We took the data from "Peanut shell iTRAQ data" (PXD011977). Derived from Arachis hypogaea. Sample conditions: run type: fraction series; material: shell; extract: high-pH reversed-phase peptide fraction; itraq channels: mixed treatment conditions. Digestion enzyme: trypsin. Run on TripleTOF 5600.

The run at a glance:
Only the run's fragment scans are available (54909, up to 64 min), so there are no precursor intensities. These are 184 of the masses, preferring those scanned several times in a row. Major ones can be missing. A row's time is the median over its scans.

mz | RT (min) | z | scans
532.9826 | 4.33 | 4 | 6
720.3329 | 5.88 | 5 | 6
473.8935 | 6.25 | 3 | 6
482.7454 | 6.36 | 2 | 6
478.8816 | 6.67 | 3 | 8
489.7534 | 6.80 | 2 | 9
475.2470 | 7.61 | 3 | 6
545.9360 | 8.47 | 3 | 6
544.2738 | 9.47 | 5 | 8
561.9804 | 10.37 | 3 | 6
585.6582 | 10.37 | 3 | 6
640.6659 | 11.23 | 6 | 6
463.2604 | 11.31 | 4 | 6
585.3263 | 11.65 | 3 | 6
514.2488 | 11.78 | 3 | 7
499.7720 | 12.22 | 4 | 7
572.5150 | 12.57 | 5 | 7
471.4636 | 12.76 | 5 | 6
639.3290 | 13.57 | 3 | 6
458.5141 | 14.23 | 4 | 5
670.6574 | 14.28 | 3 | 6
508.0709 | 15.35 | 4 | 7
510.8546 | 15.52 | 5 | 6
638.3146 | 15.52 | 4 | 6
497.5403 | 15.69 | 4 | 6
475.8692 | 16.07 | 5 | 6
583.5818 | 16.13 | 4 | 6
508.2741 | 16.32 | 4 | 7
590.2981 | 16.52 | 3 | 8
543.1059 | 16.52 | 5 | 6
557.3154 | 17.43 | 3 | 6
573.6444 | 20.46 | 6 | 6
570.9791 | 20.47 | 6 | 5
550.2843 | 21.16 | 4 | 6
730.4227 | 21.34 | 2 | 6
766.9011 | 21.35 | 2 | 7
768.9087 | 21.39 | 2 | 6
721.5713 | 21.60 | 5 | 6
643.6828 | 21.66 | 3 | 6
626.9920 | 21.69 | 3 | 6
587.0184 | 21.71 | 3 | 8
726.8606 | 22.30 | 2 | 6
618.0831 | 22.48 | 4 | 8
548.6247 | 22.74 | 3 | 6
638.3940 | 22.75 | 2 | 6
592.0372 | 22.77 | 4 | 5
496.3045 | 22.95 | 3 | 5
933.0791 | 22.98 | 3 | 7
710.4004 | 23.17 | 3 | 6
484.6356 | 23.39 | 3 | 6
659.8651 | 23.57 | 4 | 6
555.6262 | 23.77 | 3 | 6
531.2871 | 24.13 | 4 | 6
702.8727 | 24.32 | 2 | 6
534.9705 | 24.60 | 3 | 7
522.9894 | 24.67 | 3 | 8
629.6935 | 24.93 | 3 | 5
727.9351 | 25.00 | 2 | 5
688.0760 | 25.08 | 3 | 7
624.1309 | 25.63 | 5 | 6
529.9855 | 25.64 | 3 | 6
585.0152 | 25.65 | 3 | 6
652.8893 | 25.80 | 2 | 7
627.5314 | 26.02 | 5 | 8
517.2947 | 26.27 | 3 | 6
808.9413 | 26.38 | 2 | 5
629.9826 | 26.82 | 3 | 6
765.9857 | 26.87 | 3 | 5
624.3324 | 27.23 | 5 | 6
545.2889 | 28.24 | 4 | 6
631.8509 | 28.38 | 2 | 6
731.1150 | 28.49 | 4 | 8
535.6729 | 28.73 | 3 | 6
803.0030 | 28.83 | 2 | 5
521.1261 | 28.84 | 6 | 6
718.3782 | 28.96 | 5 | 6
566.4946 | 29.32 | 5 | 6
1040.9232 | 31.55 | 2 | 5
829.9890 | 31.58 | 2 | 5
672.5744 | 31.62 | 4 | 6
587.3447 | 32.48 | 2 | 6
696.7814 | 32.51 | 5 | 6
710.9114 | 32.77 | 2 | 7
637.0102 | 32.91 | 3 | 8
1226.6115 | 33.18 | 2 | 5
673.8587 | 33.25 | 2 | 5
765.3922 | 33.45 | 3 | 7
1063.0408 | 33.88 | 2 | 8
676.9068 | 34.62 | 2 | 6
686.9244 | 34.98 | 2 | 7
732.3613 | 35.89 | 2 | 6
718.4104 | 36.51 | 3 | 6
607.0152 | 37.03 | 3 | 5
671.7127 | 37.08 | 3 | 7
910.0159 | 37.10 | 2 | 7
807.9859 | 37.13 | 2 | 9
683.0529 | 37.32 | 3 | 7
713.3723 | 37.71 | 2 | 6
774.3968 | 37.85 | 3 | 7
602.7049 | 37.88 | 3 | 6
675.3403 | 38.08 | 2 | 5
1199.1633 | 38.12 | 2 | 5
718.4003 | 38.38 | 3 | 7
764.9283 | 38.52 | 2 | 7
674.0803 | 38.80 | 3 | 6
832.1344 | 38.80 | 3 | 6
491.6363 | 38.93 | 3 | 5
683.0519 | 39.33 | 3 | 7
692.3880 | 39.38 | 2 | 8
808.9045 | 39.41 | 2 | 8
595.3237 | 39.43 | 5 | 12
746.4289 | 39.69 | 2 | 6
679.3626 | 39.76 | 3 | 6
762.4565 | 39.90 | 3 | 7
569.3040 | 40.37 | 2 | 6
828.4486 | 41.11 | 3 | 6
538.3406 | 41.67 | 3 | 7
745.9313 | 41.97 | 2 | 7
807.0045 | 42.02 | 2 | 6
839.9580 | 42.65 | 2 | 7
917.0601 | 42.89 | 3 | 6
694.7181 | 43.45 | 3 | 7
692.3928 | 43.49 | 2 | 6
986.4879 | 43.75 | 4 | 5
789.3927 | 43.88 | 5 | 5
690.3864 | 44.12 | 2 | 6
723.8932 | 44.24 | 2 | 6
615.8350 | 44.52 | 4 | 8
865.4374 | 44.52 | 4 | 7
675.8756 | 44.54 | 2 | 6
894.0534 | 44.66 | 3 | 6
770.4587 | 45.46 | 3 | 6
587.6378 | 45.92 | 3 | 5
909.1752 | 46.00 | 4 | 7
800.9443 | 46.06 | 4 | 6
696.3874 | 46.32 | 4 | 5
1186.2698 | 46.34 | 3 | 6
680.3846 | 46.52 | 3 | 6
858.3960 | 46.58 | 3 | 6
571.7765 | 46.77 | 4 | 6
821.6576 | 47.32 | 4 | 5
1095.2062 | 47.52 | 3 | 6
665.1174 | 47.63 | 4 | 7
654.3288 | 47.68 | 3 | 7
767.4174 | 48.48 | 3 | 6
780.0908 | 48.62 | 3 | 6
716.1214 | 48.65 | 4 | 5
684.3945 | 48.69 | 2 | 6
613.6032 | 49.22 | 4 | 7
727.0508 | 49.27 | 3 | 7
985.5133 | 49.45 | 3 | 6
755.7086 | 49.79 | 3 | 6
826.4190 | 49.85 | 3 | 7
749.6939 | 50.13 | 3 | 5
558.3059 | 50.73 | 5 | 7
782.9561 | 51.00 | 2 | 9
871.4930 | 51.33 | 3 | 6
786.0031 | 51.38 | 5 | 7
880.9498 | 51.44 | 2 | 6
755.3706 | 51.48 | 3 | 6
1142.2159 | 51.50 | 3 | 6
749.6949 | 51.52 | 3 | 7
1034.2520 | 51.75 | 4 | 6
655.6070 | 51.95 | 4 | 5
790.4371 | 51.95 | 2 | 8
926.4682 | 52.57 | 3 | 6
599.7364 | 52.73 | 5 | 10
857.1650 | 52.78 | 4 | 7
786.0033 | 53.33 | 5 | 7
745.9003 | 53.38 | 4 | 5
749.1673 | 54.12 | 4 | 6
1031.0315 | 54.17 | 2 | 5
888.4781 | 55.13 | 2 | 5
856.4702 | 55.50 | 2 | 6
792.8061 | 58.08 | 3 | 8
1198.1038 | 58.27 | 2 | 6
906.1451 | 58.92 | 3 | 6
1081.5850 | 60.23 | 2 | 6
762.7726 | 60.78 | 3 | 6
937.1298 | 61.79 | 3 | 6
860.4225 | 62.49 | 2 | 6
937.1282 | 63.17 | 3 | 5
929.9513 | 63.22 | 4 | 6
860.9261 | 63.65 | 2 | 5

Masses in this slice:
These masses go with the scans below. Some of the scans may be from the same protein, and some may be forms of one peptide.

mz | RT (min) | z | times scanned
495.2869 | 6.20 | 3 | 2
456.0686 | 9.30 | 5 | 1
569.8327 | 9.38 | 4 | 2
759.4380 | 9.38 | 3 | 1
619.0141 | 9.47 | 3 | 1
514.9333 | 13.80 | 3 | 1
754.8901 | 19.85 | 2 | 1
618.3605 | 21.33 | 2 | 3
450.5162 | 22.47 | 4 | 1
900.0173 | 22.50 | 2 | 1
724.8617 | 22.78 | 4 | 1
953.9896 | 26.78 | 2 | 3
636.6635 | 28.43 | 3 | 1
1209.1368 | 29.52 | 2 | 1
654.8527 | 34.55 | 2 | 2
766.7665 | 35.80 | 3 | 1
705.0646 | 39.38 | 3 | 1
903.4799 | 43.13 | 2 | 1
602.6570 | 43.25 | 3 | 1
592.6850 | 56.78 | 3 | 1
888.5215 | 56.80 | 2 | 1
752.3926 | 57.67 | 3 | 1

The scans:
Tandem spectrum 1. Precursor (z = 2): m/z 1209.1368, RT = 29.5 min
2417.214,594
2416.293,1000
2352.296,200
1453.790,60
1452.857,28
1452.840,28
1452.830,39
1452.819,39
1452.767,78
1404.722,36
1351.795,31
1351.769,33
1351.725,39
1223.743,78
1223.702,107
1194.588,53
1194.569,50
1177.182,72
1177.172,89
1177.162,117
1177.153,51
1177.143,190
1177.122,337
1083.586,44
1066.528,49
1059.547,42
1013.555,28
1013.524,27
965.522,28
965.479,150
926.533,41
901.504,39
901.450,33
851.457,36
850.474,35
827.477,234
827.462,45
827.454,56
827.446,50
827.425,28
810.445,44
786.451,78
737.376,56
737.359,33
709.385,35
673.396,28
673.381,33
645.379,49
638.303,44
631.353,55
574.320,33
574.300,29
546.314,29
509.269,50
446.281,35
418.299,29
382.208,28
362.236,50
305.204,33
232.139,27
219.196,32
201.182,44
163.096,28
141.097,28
Candidate peptides:
* (+304.21)-GM(+15.99)EVIDTGAPLSVPVGGATLGR - 99%
Source protein: ATP synthase subunit beta, plastid (Ahy_B02g059665, A0A445AGZ1)
Identified fragments:
232.14,y2+
362.24,b1+
382.21,int PVGGA
446.28,y4+
509.27,b2+
574.32,y6+
631.35,y7+
638.30,b3+
673.38,b4-CH4SO+
709.39,a4+
737.38,b4+
810.45,y9-NH3+
827.48,y9+
850.47,b5+
926.53,y10+
965.48,b6+
1013.56,y11+
1066.53,b7+
1177.14,prec-CH4SO++
1194.59,b9+
1223.70,y13+
1351.77,y15+
1404.72,b11+
1452.82,y16+

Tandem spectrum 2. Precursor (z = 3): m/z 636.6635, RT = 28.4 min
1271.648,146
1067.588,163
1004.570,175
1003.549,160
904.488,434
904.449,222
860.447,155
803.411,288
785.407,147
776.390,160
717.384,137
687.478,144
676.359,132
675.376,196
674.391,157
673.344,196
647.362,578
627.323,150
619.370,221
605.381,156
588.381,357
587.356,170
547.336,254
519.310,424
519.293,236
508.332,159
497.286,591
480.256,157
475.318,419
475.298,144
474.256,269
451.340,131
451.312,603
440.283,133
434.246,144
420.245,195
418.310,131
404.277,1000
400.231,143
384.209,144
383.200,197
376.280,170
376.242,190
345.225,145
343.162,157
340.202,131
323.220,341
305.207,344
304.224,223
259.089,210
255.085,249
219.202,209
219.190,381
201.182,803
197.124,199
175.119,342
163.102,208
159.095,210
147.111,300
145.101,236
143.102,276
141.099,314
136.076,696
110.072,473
Candidate peptides:
* (+304.21)-VALVYGQMN(+0.98)EPPGAR isolated at M+1 - 30%
* (+304.21)-VALVYGQ(+0.98)MNEPPGAR isolated at M+1 - 5%
Source protein: ATP synthase subunit beta, plastid (Ahy_B02g059665, A0A445AGZ1), if the peptide is right
Identified fragments, taking the likeliest candidate:
136.08,imm. Y
175.12,y1+
376.28,a1+
383.20,y4-NH3+
400.23,y4+
404.28,b1+
475.32,b2+
480.26,y5-NH3+
497.29,y5+
687.48,b4+

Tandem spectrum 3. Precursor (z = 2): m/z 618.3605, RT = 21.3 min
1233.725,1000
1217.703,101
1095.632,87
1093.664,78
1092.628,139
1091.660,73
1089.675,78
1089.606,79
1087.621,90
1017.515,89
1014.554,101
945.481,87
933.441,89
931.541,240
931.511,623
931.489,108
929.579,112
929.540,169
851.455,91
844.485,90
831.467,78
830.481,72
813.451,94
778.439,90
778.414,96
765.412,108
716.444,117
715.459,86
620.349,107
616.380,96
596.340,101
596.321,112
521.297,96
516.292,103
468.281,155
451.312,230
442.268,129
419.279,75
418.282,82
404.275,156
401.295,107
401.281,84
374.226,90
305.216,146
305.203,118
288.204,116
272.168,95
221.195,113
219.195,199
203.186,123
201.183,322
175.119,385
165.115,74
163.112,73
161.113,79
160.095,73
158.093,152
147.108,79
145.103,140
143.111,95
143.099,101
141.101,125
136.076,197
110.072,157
Candidate peptides:
* (+304.21)-SEVSALLGR - 50%
* (+304.21)-TVDSAAVLR - 20%
Source protein: ATP synthase subunit beta, plastid (Ahy_B02g059665, A0A445AGZ1), if the peptide is right
Identified fragments, taking the likeliest candidate:
158.09,y1-NH3+
175.12,y1+
521.30,b2+
616.38,y6+
620.35,b3+
715.46,y7+
778.41,b5+
844.49,y8+

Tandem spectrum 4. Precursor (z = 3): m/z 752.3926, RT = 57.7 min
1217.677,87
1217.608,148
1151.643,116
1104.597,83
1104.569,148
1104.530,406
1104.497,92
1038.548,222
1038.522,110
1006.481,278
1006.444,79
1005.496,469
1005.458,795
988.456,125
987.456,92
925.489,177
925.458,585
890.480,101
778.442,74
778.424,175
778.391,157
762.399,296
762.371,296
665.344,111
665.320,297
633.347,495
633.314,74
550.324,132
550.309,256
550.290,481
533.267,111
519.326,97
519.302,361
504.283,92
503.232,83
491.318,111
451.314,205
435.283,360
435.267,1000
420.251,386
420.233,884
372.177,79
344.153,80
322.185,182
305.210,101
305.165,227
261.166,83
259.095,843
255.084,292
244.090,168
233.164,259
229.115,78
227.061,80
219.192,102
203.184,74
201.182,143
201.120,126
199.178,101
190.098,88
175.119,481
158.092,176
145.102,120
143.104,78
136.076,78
Candidate peptides:
* (+304.21)-DVNEQDVLLFIDN(+0.98)IFR - 99%
Source protein: ATP synthase subunit beta, plastid (Ahy_B02g059665, A0A445AGZ1)
Identified fragments:
158.09,y1-NH3+
175.12,y1+
201.12,int ID-CO
229.12,int ID
244.09,int NE
305.17,y2-NH3+
305.21,whole tag
322.19,y2+
420.23,b1+
435.27,y3+
491.32,a2+
519.30,b2+
533.27,y4-NH3+
550.29,y4+
633.35,b3+
665.32,y5+
762.40,b4+
778.42,y6+
925.49,y7+
987.46,b6-H2O+
988.46,b6-NH3+
1005.50,b6+
1038.55,y8+
1104.53,b7+
1151.64,y9+
1217.61,b8+

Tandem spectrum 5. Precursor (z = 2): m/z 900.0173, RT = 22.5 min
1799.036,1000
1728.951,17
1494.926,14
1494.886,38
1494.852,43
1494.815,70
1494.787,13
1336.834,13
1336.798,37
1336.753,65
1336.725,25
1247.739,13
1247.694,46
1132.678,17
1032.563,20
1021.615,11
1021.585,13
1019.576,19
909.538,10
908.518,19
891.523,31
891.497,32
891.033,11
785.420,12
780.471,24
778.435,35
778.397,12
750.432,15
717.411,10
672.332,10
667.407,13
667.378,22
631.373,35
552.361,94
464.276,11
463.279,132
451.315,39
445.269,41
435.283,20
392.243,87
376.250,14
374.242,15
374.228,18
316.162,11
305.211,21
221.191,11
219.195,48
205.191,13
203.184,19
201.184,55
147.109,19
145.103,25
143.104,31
Candidate peptides:
* (+304.21)-SAPAFIQLDTK(+304.21) - 99%
Source protein: ATP synthase subunit beta, plastid (Ahy_B02g059665, A0A445AGZ1)
Identified fragments:
305.21,whole tag
316.16,int PAF
392.24,b1+
435.28,a2+
445.27,b2-H2O+
451.32,y1+
463.28,b2+
552.36,y2+
631.37,b4+
667.38,y3+
778.44,b5+
780.47,y4+
891.03,prec-H2O++
891.50,y5-NH3+
891.52,b6+
908.52,y5+
1019.58,b7+
1021.62,y6+
1132.68,b8+
1247.69,b9+
1336.75,y9+
1799.04,prec+

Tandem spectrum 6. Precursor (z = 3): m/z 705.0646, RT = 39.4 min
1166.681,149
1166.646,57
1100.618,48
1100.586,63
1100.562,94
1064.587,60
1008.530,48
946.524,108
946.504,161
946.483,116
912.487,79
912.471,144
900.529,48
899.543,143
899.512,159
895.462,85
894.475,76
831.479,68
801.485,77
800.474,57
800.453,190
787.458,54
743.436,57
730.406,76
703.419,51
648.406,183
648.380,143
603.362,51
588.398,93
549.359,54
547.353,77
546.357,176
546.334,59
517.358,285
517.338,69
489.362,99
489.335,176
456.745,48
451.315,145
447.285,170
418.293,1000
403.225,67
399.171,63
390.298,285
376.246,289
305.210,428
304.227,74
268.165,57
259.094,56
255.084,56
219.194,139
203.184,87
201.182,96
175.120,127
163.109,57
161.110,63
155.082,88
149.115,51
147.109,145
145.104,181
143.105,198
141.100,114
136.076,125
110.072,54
Candidate peptides:
* (+304.21)-ALVDQDPGLVGNLLVER isolated at M+1 - 99%
Source protein: D-cysteine desulfhydrase (Ahy_B02g059782, A0A445AH65)
Identified fragments:
175.12,y1+
305.21,whole tag
376.25,b1+
403.23,y3+
489.34,b2+
588.40,b3+
703.42,b4+
743.44,y6+
800.45,y7+
831.48,b5+
899.54,y8+
946.52,b6+
1100.59,b8+
1166.68,y11+

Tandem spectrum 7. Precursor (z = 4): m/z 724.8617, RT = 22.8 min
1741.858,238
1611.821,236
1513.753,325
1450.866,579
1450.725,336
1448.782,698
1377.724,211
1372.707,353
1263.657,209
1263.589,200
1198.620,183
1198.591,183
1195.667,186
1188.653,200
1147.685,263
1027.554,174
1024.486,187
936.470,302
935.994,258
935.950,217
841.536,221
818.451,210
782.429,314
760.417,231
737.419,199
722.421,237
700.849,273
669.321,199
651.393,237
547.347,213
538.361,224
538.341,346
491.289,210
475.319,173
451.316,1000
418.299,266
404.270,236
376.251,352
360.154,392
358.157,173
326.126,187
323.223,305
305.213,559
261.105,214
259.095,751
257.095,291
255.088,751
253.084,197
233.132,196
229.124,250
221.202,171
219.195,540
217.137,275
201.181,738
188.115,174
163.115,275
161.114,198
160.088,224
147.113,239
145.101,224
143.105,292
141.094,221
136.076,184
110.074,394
Candidate peptides:
* (+304.21)-VAVDEETTNHIVEEPFDESK(+304.21) - 90%
Source protein: Protein phosphatase (Ahy_A10g050801, A0A445BAG0)
Identified fragments:
305.21,whole tag
451.32,y1+
475.32,b2+
538.34,y2+
700.85,b10++
782.43,y4+
818.45,b5+
935.95,b14++
1263.66,b9+
1513.75,b11+
1741.86,b13+

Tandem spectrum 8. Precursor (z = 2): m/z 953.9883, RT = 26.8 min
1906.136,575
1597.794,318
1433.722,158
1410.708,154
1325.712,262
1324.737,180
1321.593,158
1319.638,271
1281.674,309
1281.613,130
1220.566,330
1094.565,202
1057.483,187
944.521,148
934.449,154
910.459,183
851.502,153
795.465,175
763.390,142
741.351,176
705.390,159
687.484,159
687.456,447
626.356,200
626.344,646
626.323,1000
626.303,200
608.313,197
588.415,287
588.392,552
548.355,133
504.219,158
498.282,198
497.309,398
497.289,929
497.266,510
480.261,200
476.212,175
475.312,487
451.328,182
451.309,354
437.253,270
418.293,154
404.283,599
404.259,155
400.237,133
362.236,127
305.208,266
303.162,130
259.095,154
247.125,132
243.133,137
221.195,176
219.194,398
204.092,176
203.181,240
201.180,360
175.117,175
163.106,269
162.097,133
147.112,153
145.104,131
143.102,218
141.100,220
Candidate peptides:
* (+304.21)-VALVYGQMN(+0.98)EPPGAR - 99%
Source protein: ATP synthase subunit beta, plastid (Ahy_B02g059665, A0A445AGZ1)
Identified fragments:
175.12,y1+
400.24,y4+
404.28,b1+
475.31,b2+
480.26,y5-NH3+
497.29,y5+
588.39,b3+
608.31,y6-H2O+
626.32,y6+
687.48,b4+
741.35,y7+
1057.48,y10+
1281.67,b9+
1410.71,b10+

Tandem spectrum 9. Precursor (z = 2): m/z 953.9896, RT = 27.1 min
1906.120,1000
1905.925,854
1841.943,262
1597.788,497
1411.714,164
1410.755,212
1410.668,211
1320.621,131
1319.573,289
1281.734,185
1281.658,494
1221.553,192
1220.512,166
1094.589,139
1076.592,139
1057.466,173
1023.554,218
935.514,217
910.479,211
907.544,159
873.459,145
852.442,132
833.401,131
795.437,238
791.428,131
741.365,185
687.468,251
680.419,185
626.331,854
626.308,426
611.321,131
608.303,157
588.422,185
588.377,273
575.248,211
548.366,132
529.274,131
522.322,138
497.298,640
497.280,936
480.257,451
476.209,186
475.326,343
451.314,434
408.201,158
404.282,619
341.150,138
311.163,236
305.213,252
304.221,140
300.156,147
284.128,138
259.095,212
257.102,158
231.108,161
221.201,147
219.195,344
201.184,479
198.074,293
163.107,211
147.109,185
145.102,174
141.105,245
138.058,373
Same precursor as scan 8 and at about the same time. Recurring here: that scan's b1+, b4+, b9+, y5+, y6+, y7+ and y10+.
Candidate peptides:
* (+304.21)-VALVYGQMN(+0.98)EPPGAR - 98%
Source protein: ATP synthase subunit beta, plastid (Ahy_B02g059665, A0A445AGZ1)
Identified fragments:
305.21,whole tag
404.28,b1+
475.33,b2+
480.26,y5-NH3+
497.28,y5+
608.30,y6-H2O+
626.33,y6+
687.47,b4+
741.37,y7+
907.54,b6+
1057.47,y10+
1220.51,y11+
1281.66,b9+

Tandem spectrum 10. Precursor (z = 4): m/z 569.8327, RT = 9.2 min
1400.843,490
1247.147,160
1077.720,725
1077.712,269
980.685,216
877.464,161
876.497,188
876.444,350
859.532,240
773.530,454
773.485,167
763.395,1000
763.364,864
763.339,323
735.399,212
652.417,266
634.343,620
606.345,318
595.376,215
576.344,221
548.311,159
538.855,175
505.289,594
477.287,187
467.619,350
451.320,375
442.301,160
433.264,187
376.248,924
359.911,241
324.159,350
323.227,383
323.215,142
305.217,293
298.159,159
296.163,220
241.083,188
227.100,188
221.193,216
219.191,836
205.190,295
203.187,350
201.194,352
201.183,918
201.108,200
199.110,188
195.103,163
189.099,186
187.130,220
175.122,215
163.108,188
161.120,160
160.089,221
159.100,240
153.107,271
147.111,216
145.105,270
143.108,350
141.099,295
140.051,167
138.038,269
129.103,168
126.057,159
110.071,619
Candidate peptides:
* (+304.21)-AEEELPPEPPK(+304.21)K(+304.21) - 99%
Source protein: Protein argonaute (Ahy_A07g031552, A0A445C479)
Identified fragments:
359.91,y4+++
376.25,b1+
451.32,y1+
505.29,b2+
595.38,y5-NH3++
606.35,a3+
634.34,b3+
652.42,y6++
763.36,b4+
876.44,b5+
980.69,y3+
1077.72,y4+

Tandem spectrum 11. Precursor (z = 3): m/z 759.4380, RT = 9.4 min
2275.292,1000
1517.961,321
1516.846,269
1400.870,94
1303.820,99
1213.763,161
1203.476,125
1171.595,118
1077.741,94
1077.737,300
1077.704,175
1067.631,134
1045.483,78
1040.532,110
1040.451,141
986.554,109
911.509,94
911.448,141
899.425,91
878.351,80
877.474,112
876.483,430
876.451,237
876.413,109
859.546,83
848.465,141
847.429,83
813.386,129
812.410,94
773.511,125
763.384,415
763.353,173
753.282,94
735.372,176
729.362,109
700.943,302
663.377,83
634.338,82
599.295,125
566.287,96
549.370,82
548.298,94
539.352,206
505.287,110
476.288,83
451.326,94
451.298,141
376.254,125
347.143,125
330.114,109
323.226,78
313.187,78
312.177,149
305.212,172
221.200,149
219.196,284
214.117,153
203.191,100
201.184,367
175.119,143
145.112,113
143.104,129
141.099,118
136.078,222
Same neutral mass as scan 10, at another charge and at about the same time. Shared peaks include scan 10's b1+, b2+, b3+, b5+, y1+ and y4+.
Candidate peptides:
* (+304.21)-AEEELPPEPPK(+304.21)K(+304.21) - 99%
Source protein: Protein argonaute (Ahy_A07g031552, A0A445C479)
Identified fragments:
305.21,whole tag
376.25,b1+
451.33,y1+
505.29,b2+
634.34,b3+
700.94,y7++
763.38,b4+
848.47,a5+
876.45,b5+
1077.74,y4+
1303.82,y6+
1400.87,y7+

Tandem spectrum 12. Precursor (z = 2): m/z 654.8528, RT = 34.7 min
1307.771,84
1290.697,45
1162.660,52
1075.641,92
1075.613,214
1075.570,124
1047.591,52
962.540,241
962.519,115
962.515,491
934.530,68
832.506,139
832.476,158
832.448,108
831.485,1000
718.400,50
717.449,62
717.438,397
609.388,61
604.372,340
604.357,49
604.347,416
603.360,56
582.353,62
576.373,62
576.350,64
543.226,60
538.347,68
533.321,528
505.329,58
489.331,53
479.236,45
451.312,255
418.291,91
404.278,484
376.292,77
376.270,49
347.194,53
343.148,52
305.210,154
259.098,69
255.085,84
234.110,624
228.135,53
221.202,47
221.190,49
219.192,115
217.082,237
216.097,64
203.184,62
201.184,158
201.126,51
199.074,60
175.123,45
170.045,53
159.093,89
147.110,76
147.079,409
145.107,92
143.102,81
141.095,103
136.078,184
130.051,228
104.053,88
Candidate peptides:
* (+304.21)-VEAINMLSQ - 99%
Source protein: ATP synthase subunit beta, plastid (Ahy_B02g059665, A0A445AGZ1)
Identified fragments:
104.05,imm. M
130.05,y1-NH3+
147.08,y1+
216.10,y2-H2O+
217.08,y2-NH3+
228.14,int IN
234.11,y2+
305.21,whole tag
347.19,y3+
376.29,a1+
404.28,b1+
505.33,a2+
533.32,b2+
576.37,a3+
604.36,b3+
717.45,b4+
831.49,b5+
934.53,a6+
962.52,b6+
1075.61,b7+
1162.66,b8+

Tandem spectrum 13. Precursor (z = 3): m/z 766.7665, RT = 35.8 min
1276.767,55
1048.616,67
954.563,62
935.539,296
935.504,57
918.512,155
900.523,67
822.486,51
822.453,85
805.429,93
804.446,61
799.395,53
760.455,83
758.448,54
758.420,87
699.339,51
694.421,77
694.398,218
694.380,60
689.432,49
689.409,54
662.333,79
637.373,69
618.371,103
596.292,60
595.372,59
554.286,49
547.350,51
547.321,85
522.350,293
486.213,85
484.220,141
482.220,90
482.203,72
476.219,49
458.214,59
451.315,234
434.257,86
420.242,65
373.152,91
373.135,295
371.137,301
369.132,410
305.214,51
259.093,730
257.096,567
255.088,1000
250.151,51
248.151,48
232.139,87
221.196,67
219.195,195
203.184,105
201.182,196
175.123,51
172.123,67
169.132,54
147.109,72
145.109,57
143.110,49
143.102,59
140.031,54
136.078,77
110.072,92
Candidate peptides:
* (+304.21)-EIAAATGVVLDPVYSGK(+304.21) - 90%
Source protein: D-cysteine desulfhydrase (Ahy_B02g059782, A0A445AH65)
Identified fragments:
136.08,imm. Y
305.21,whole tag
420.24,y5-H2O++
434.26,b1+
451.32,y1+
595.37,y3+
618.37,b3+
689.41,b4+
758.45,y4+
760.46,b5+
900.52,b7-H2O+
918.51,b7+
954.56,y6+

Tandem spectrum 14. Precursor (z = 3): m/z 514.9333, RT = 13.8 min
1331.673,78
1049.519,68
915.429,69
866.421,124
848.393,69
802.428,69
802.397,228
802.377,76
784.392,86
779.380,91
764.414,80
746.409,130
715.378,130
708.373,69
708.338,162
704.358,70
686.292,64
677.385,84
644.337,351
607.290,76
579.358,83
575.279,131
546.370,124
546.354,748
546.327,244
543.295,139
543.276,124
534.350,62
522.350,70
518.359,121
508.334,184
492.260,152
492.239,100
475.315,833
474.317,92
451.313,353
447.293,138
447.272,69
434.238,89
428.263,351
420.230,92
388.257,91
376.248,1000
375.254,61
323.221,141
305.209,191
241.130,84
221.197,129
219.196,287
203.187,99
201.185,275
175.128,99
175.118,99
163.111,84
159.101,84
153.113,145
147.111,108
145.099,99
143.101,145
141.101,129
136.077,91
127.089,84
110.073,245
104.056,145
Candidate peptides:
* (+304.21)-AVAMSATDGLM(+15.99)R - 99%
Source protein: ATP synthase subunit beta, plastid (Ahy_B02g059665, A0A445AGZ1)
Identified fragments:
175.12,y1+
305.21,whole tag
376.25,b1+
428.26,y4-CH4SO+
475.32,b2+
492.26,y4+
518.36,a3+
546.35,b3+
575.28,y11-H2O++
607.29,y5+
644.34,y6-CH4SO+
677.39,b4+
708.34,y6+
746.41,b5-H2O+
764.41,b5+
779.38,y7+
848.39,y8-H2O+

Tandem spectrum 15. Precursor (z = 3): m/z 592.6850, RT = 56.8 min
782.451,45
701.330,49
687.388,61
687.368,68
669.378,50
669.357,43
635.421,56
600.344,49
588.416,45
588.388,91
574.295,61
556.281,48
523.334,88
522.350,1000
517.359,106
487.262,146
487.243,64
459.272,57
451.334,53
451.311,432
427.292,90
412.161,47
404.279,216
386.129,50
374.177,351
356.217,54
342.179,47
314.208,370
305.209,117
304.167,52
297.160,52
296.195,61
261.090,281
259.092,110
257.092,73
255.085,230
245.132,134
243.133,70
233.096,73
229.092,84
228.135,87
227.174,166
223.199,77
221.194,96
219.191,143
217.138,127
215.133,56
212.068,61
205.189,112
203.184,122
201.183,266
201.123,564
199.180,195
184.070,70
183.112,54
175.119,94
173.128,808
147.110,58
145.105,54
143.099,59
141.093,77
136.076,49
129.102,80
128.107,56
Candidate peptides:
* TVLIMELINNIAK(+304.21) - 99%
Source protein: ATP synthase subunit beta, plastid (Ahy_B02g059665, A0A445AGZ1)
Identified fragments:
173.13,a2+
183.11,b2-H2O+
199.18,int LI-CO
201.12,b2+
227.17,int LI
228.14,int IN
229.09,int NN
233.10,int ME-CO
243.13,int EL
245.13,int IM
261.09,int ME
296.20,b3-H2O+
305.21,whole tag
314.21,b3+
356.22,int ELI
427.29,b4+
451.31,y1+
522.35,y2+
669.36,b6-H2O+
687.37,b6+
782.45,b7-H2O+

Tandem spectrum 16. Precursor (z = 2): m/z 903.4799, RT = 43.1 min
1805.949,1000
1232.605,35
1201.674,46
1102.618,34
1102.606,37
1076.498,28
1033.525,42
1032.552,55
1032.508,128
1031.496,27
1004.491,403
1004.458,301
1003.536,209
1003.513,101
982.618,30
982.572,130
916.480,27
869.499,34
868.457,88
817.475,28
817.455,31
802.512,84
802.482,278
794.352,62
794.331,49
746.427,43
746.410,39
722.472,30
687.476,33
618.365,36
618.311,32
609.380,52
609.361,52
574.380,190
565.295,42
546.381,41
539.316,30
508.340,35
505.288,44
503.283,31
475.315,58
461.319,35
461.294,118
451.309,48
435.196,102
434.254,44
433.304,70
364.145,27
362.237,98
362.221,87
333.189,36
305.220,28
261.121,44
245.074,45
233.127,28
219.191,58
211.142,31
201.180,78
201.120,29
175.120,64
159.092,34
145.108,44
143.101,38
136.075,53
Candidate peptides:
* (+304.21)-GVILDPLPFDMER - 98%
Source protein: Long-chain-fatty-acid--CoA ligase (Ahy_A09g045230, A0A445BLX1)
Identified fragments:
175.12,y1+
362.24,b1+
433.30,a2+
435.20,y3+
574.38,b3+
687.48,b4+
794.35,y6+
802.51,b5+
1004.49,y8+
1232.61,y10+

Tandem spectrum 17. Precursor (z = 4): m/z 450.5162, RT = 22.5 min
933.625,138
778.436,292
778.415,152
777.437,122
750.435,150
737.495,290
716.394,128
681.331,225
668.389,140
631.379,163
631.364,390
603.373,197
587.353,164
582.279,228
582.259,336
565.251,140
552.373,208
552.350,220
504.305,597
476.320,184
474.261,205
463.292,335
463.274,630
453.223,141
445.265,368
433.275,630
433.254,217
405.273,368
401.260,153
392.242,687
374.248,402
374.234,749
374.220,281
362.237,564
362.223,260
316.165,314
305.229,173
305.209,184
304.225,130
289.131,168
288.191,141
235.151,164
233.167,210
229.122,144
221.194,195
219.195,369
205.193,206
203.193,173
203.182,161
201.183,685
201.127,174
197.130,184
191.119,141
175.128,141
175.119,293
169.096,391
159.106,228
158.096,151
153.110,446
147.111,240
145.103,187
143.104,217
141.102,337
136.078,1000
Same neutral mass as scan 5, in a different charge state and at about the same time. Recurring here: scan 5's b1+, b2+, b4+, b5+ and y2+.
Candidate peptides:
* (+304.21)-SAPAFIQLDTK(+304.21) - 90%
Source protein: ATP synthase subunit beta, plastid (Ahy_B02g059665, A0A445AGZ1)
Identified fragments:
305.21,whole tag
392.24,b1+
445.27,b2-H2O+
463.27,b2+
552.37,y2+
603.37,a4+
631.36,b4+
750.44,a5+
778.44,b5+

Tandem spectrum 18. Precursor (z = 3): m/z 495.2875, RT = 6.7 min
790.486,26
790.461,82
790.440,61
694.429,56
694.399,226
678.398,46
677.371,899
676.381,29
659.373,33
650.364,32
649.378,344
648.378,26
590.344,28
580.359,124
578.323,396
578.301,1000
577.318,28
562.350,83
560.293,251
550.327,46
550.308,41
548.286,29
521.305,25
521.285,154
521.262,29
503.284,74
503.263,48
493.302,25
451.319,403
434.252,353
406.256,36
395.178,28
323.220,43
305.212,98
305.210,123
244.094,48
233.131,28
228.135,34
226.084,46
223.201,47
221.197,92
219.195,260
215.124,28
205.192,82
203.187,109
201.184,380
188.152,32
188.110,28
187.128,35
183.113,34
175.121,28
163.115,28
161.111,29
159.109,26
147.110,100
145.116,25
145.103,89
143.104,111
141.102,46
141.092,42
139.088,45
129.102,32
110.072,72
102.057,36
Candidate peptides:
* (+304.21)-ESGVINEK(+304.21) - 99%
Source protein: ATP synthase subunit beta, plastid (Ahy_B02g059665, A0A445AGZ1)
Identified fragments:
228.14,int IN
305.21,whole tag
406.26,a1+
434.25,b1+
451.32,y1+
521.29,b2+
550.31,a3+
560.29,b3-H2O+
562.35,y2-H2O+
578.30,b3+
580.36,y2+
649.38,a4+
659.37,b4-H2O+
676.38,y3-H2O+
677.37,b4+
694.40,y3+
790.46,b5+

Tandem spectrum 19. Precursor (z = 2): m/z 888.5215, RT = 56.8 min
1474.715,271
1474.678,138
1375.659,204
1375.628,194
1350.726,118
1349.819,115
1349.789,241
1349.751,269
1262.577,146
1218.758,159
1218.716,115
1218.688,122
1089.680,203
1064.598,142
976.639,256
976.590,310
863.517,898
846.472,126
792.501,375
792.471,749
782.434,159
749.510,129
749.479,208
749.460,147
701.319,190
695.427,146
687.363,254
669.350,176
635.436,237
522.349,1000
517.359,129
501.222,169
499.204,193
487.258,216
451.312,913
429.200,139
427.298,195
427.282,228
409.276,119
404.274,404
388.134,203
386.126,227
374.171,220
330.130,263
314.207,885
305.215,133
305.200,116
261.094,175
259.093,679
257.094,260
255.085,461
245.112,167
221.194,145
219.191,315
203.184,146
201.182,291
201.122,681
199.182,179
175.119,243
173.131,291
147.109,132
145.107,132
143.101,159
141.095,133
Same neutral mass as scan 15, at another charge and at about the same time. The peaks in common include that scan's b2+, b3+, b4+, b6+, y1+ and y2+.
Candidate peptides:
* TVLIMELINNIAK(+304.21) - 99%
Source protein: ATP synthase subunit beta, plastid (Ahy_B02g059665, A0A445AGZ1)
Identified fragments:
173.13,a2+
201.12,b2+
314.21,b3+
374.17,int IME
409.28,b4-H2O+
427.30,b4+
451.31,y1+
522.35,y2+
635.44,y3+
669.35,b6-H2O+
687.36,b6+
749.48,y4+
782.43,b7-H2O+
863.52,y5+
976.59,y6+
1089.68,y7+
1218.72,y8+
1349.79,y9+

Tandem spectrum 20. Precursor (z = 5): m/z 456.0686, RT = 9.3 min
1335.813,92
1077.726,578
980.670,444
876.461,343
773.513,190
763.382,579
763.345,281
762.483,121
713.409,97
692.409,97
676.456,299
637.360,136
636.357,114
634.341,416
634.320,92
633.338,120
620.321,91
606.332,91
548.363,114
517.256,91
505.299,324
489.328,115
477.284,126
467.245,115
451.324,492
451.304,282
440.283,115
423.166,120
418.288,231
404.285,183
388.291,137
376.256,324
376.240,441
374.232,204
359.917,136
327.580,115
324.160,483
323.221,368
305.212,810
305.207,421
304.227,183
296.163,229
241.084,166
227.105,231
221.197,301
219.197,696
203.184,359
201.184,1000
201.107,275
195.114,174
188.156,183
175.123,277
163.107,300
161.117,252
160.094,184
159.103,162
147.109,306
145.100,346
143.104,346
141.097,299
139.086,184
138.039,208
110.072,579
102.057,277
The same neutral mass as scan 10, at another charge and at about the same time. Shared peaks include scan 10's b1+, b2+, b3+, b5+, y1+, y3+, y4+ and y4+++.
Candidate peptides:
* (+304.21)-AEEELPPEPPK(+304.21)K(+304.21) - 99%
Source protein: Protein argonaute (Ahy_A07g031552, A0A445C479)
Identified fragments:
102.06,imm. E
324.16,int PPE
359.92,y4+++
376.26,b1+
451.32,y1+
505.30,b2+
606.33,a3+
634.34,b3+
763.38,b4+
876.46,b5+
980.67,y3+
1077.73,y4+

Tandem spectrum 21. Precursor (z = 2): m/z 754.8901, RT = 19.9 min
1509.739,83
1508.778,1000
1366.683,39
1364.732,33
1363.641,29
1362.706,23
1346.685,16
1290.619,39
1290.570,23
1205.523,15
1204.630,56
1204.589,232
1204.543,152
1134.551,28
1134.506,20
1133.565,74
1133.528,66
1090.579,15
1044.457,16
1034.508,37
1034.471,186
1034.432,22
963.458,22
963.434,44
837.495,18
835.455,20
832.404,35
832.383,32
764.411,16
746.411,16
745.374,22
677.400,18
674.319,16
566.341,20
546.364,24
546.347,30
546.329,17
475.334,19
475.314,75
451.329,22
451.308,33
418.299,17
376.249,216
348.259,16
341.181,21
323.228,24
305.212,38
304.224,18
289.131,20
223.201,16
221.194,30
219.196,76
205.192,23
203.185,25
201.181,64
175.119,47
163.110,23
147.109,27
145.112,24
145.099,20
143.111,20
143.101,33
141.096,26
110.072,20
Against scan 14, the neutral mass is about 34.01 Da lighter. Recurring here: that scan's b1+, b2+, b3+, b4+ and y1+. Shifted by that mass: scan 14's y6+ to 674.32, y7+ to 745.37.
Candidate peptides:
* (+304.21)-AVAMSATD(-18.01)GLMR - 50%
* (+304.21)-AVAMSAT(-18.01)DGLMR - 35%
Source protein: ATP synthase subunit beta, plastid (Ahy_B02g059665, A0A445AGZ1)
Identified fragments, taking the likeliest candidate:
175.12,y1+
289.13,y2-NH3+
305.21,whole tag
348.26,a1+
376.25,b1+
475.31,b2+
546.35,b3+
674.32,y6+
677.40,b4+
745.37,y7+
746.41,b5-H2O+
832.40,y8+
835.46,b6+
963.43,y9+
1034.47,y10+
1133.53,y11+
1508.78,prec+

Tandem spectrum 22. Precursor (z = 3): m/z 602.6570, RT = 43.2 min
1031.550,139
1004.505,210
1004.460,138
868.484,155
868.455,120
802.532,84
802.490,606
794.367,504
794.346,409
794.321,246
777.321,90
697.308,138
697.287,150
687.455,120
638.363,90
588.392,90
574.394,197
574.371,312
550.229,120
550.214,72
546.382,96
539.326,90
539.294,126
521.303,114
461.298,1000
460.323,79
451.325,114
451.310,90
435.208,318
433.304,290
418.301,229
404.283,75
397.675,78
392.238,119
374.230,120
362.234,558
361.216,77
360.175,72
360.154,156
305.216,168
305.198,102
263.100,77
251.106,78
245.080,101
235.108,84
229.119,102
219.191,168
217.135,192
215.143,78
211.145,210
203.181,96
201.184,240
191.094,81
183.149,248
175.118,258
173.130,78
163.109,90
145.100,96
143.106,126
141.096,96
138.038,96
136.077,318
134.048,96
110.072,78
Same neutral mass as scan 16, at another charge and at about the same time. Shared peaks include scan 16's b1+, b3+, y1+, y3+, y6+ and y8+.
Candidate peptides:
* (+304.21)-GVILDPLPFDMER - 99%
Source protein: Long-chain-fatty-acid--CoA ligase (Ahy_A09g045230, A0A445BLX1)
Identified fragments:
175.12,y1+
360.15,int PFD
362.23,b1+
397.68,y6++
433.30,a2+
435.21,y3+
461.30,b2+
546.38,a3+
550.23,y4+
574.39,b3+
697.29,y5+
777.32,y6-NH3+
794.35,y6+
802.49,b5+
1004.51,y8+

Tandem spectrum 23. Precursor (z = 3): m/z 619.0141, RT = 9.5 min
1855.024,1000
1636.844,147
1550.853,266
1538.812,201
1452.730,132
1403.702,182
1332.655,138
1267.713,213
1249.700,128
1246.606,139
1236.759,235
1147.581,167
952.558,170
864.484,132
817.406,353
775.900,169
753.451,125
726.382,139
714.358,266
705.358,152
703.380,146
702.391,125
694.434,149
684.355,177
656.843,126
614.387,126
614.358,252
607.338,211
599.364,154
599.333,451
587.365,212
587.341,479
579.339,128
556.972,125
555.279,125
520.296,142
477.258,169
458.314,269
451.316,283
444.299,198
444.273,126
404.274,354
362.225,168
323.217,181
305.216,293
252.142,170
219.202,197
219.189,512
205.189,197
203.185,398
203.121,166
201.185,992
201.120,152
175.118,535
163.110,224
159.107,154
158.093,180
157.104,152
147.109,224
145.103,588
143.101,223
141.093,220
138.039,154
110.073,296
Candidate peptides:
* (+304.21)-VSDK(+304.21)DDEGIIR - 99%
Source protein: Protein argonaute (Ahy_A07g031552, A0A445C479)
Identified fragments:
158.09,y1-NH3+
175.12,y1+
404.27,b1+
458.31,y4+
587.34,y5+
684.36,y6-H2O+
702.39,y6+
726.38,y10++
775.90,b9-NH3++
817.41,y7+
1249.70,y8+
1855.02,prec+

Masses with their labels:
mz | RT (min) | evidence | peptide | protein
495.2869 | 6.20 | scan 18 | (+304.21)-ESGVINEK(+304.21) | ATP synthase subunit beta, plastid (A0A445AGZ1)
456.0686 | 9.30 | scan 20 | (+304.21)-AEEELPPEPPK(+304.21)K(+304.21) | Protein argonaute (A0A445C479)
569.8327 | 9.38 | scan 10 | (+304.21)-AEEELPPEPPK(+304.21)K(+304.21) | Protein argonaute (A0A445C479)
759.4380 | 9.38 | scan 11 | (+304.21)-AEEELPPEPPK(+304.21)K(+304.21) | Protein argonaute (A0A445C479)
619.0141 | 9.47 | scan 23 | (+304.21)-VSDK(+304.21)DDEGIIR | Protein argonaute (A0A445C479)
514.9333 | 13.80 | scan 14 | (+304.21)-AVAMSATDGLM(+15.99)R | ATP synthase subunit beta, plastid (A0A445AGZ1)
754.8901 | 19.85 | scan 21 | (+304.21)-AVAMSATD(-18.01)GLMR (site uncertain) | ATP synthase subunit beta, plastid (A0A445AGZ1)
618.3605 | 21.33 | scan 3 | (+304.21)-SEVSALLGR (only a guess) | ATP synthase subunit beta, plastid (A0A445AGZ1), if the peptide is right
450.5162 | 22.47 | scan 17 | (+304.21)-SAPAFIQLDTK(+304.21) | ATP synthase subunit beta, plastid (A0A445AGZ1)
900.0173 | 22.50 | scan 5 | (+304.21)-SAPAFIQLDTK(+304.21) | ATP synthase subunit beta, plastid (A0A445AGZ1)
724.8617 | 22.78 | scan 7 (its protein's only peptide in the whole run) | (+304.21)-VAVDEETTNHIVEEPFDESK(+304.21) | Protein phosphatase (A0A445BAG0) (rests on one peptide)
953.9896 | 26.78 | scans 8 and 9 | (+304.21)-VALVYGQMN(+0.98)EPPGAR | ATP synthase subunit beta, plastid (A0A445AGZ1)
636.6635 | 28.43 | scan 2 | (+304.21)-VALVYGQMN(+0.98)EPPGAR isolated at M+1 (only a guess) | ATP synthase subunit beta, plastid (A0A445AGZ1), if the peptide is right
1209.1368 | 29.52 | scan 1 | (+304.21)-GM(+15.99)EVIDTGAPLSVPVGGATLGR | ATP synthase subunit beta, plastid (A0A445AGZ1)
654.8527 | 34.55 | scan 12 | (+304.21)-VEAINMLSQ | ATP synthase subunit beta, plastid (A0A445AGZ1)
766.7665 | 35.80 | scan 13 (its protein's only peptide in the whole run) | (+304.21)-EIAAATGVVLDPVYSGK(+304.21) | D-cysteine desulfhydrase (A0A445AH65) (rests on one peptide)
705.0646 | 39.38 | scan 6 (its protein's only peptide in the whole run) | (+304.21)-ALVDQDPGLVGNLLVER isolated at M+1 | D-cysteine desulfhydrase (A0A445AH65) (rests on one peptide)
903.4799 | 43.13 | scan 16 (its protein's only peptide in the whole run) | (+304.21)-GVILDPLPFDMER | Long-chain-fatty-acid--CoA ligase (A0A445BLX1) (rests on one peptide)
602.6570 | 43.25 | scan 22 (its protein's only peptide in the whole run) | (+304.21)-GVILDPLPFDMER | Long-chain-fatty-acid--CoA ligase (A0A445BLX1) (rests on one peptide)
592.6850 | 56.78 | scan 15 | TVLIMELINNIAK(+304.21) | ATP synthase subunit beta, plastid (A0A445AGZ1)
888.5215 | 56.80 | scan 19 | TVLIMELINNIAK(+304.21) | ATP synthase subunit beta, plastid (A0A445AGZ1)
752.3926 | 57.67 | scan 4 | (+304.21)-DVNEQDVLLFIDN(+0.98)IFR | ATP synthase subunit beta, plastid (A0A445AGZ1)

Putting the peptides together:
- Scans 1, 4, 5, 8, 9, 12, 14, 15, 17, 18, 19 and 21: 8 peptides of ATP synthase subunit beta, plastid (Ahy_B02g059665, A0A445AGZ1). These scans cover residues 70-103, 129-139, 173-185, 212-219, 226-240, 256-271 and 609-617 of its 617 residues. Scans 2 and 3 may belong here too.
- Scans 6 and 13: 2 peptides of D-cysteine desulfhydrase (Ahy_B02g059782, A0A445AH65). These scans cover residues 167-183 and 341-357 of its 422 residues.
- Scans 10, 11, 20 and 23: 2 peptides of Protein argonaute (Ahy_A07g031552, A0A445C479). These scans cover residues 30-41 and 696-706 of its 911 residues.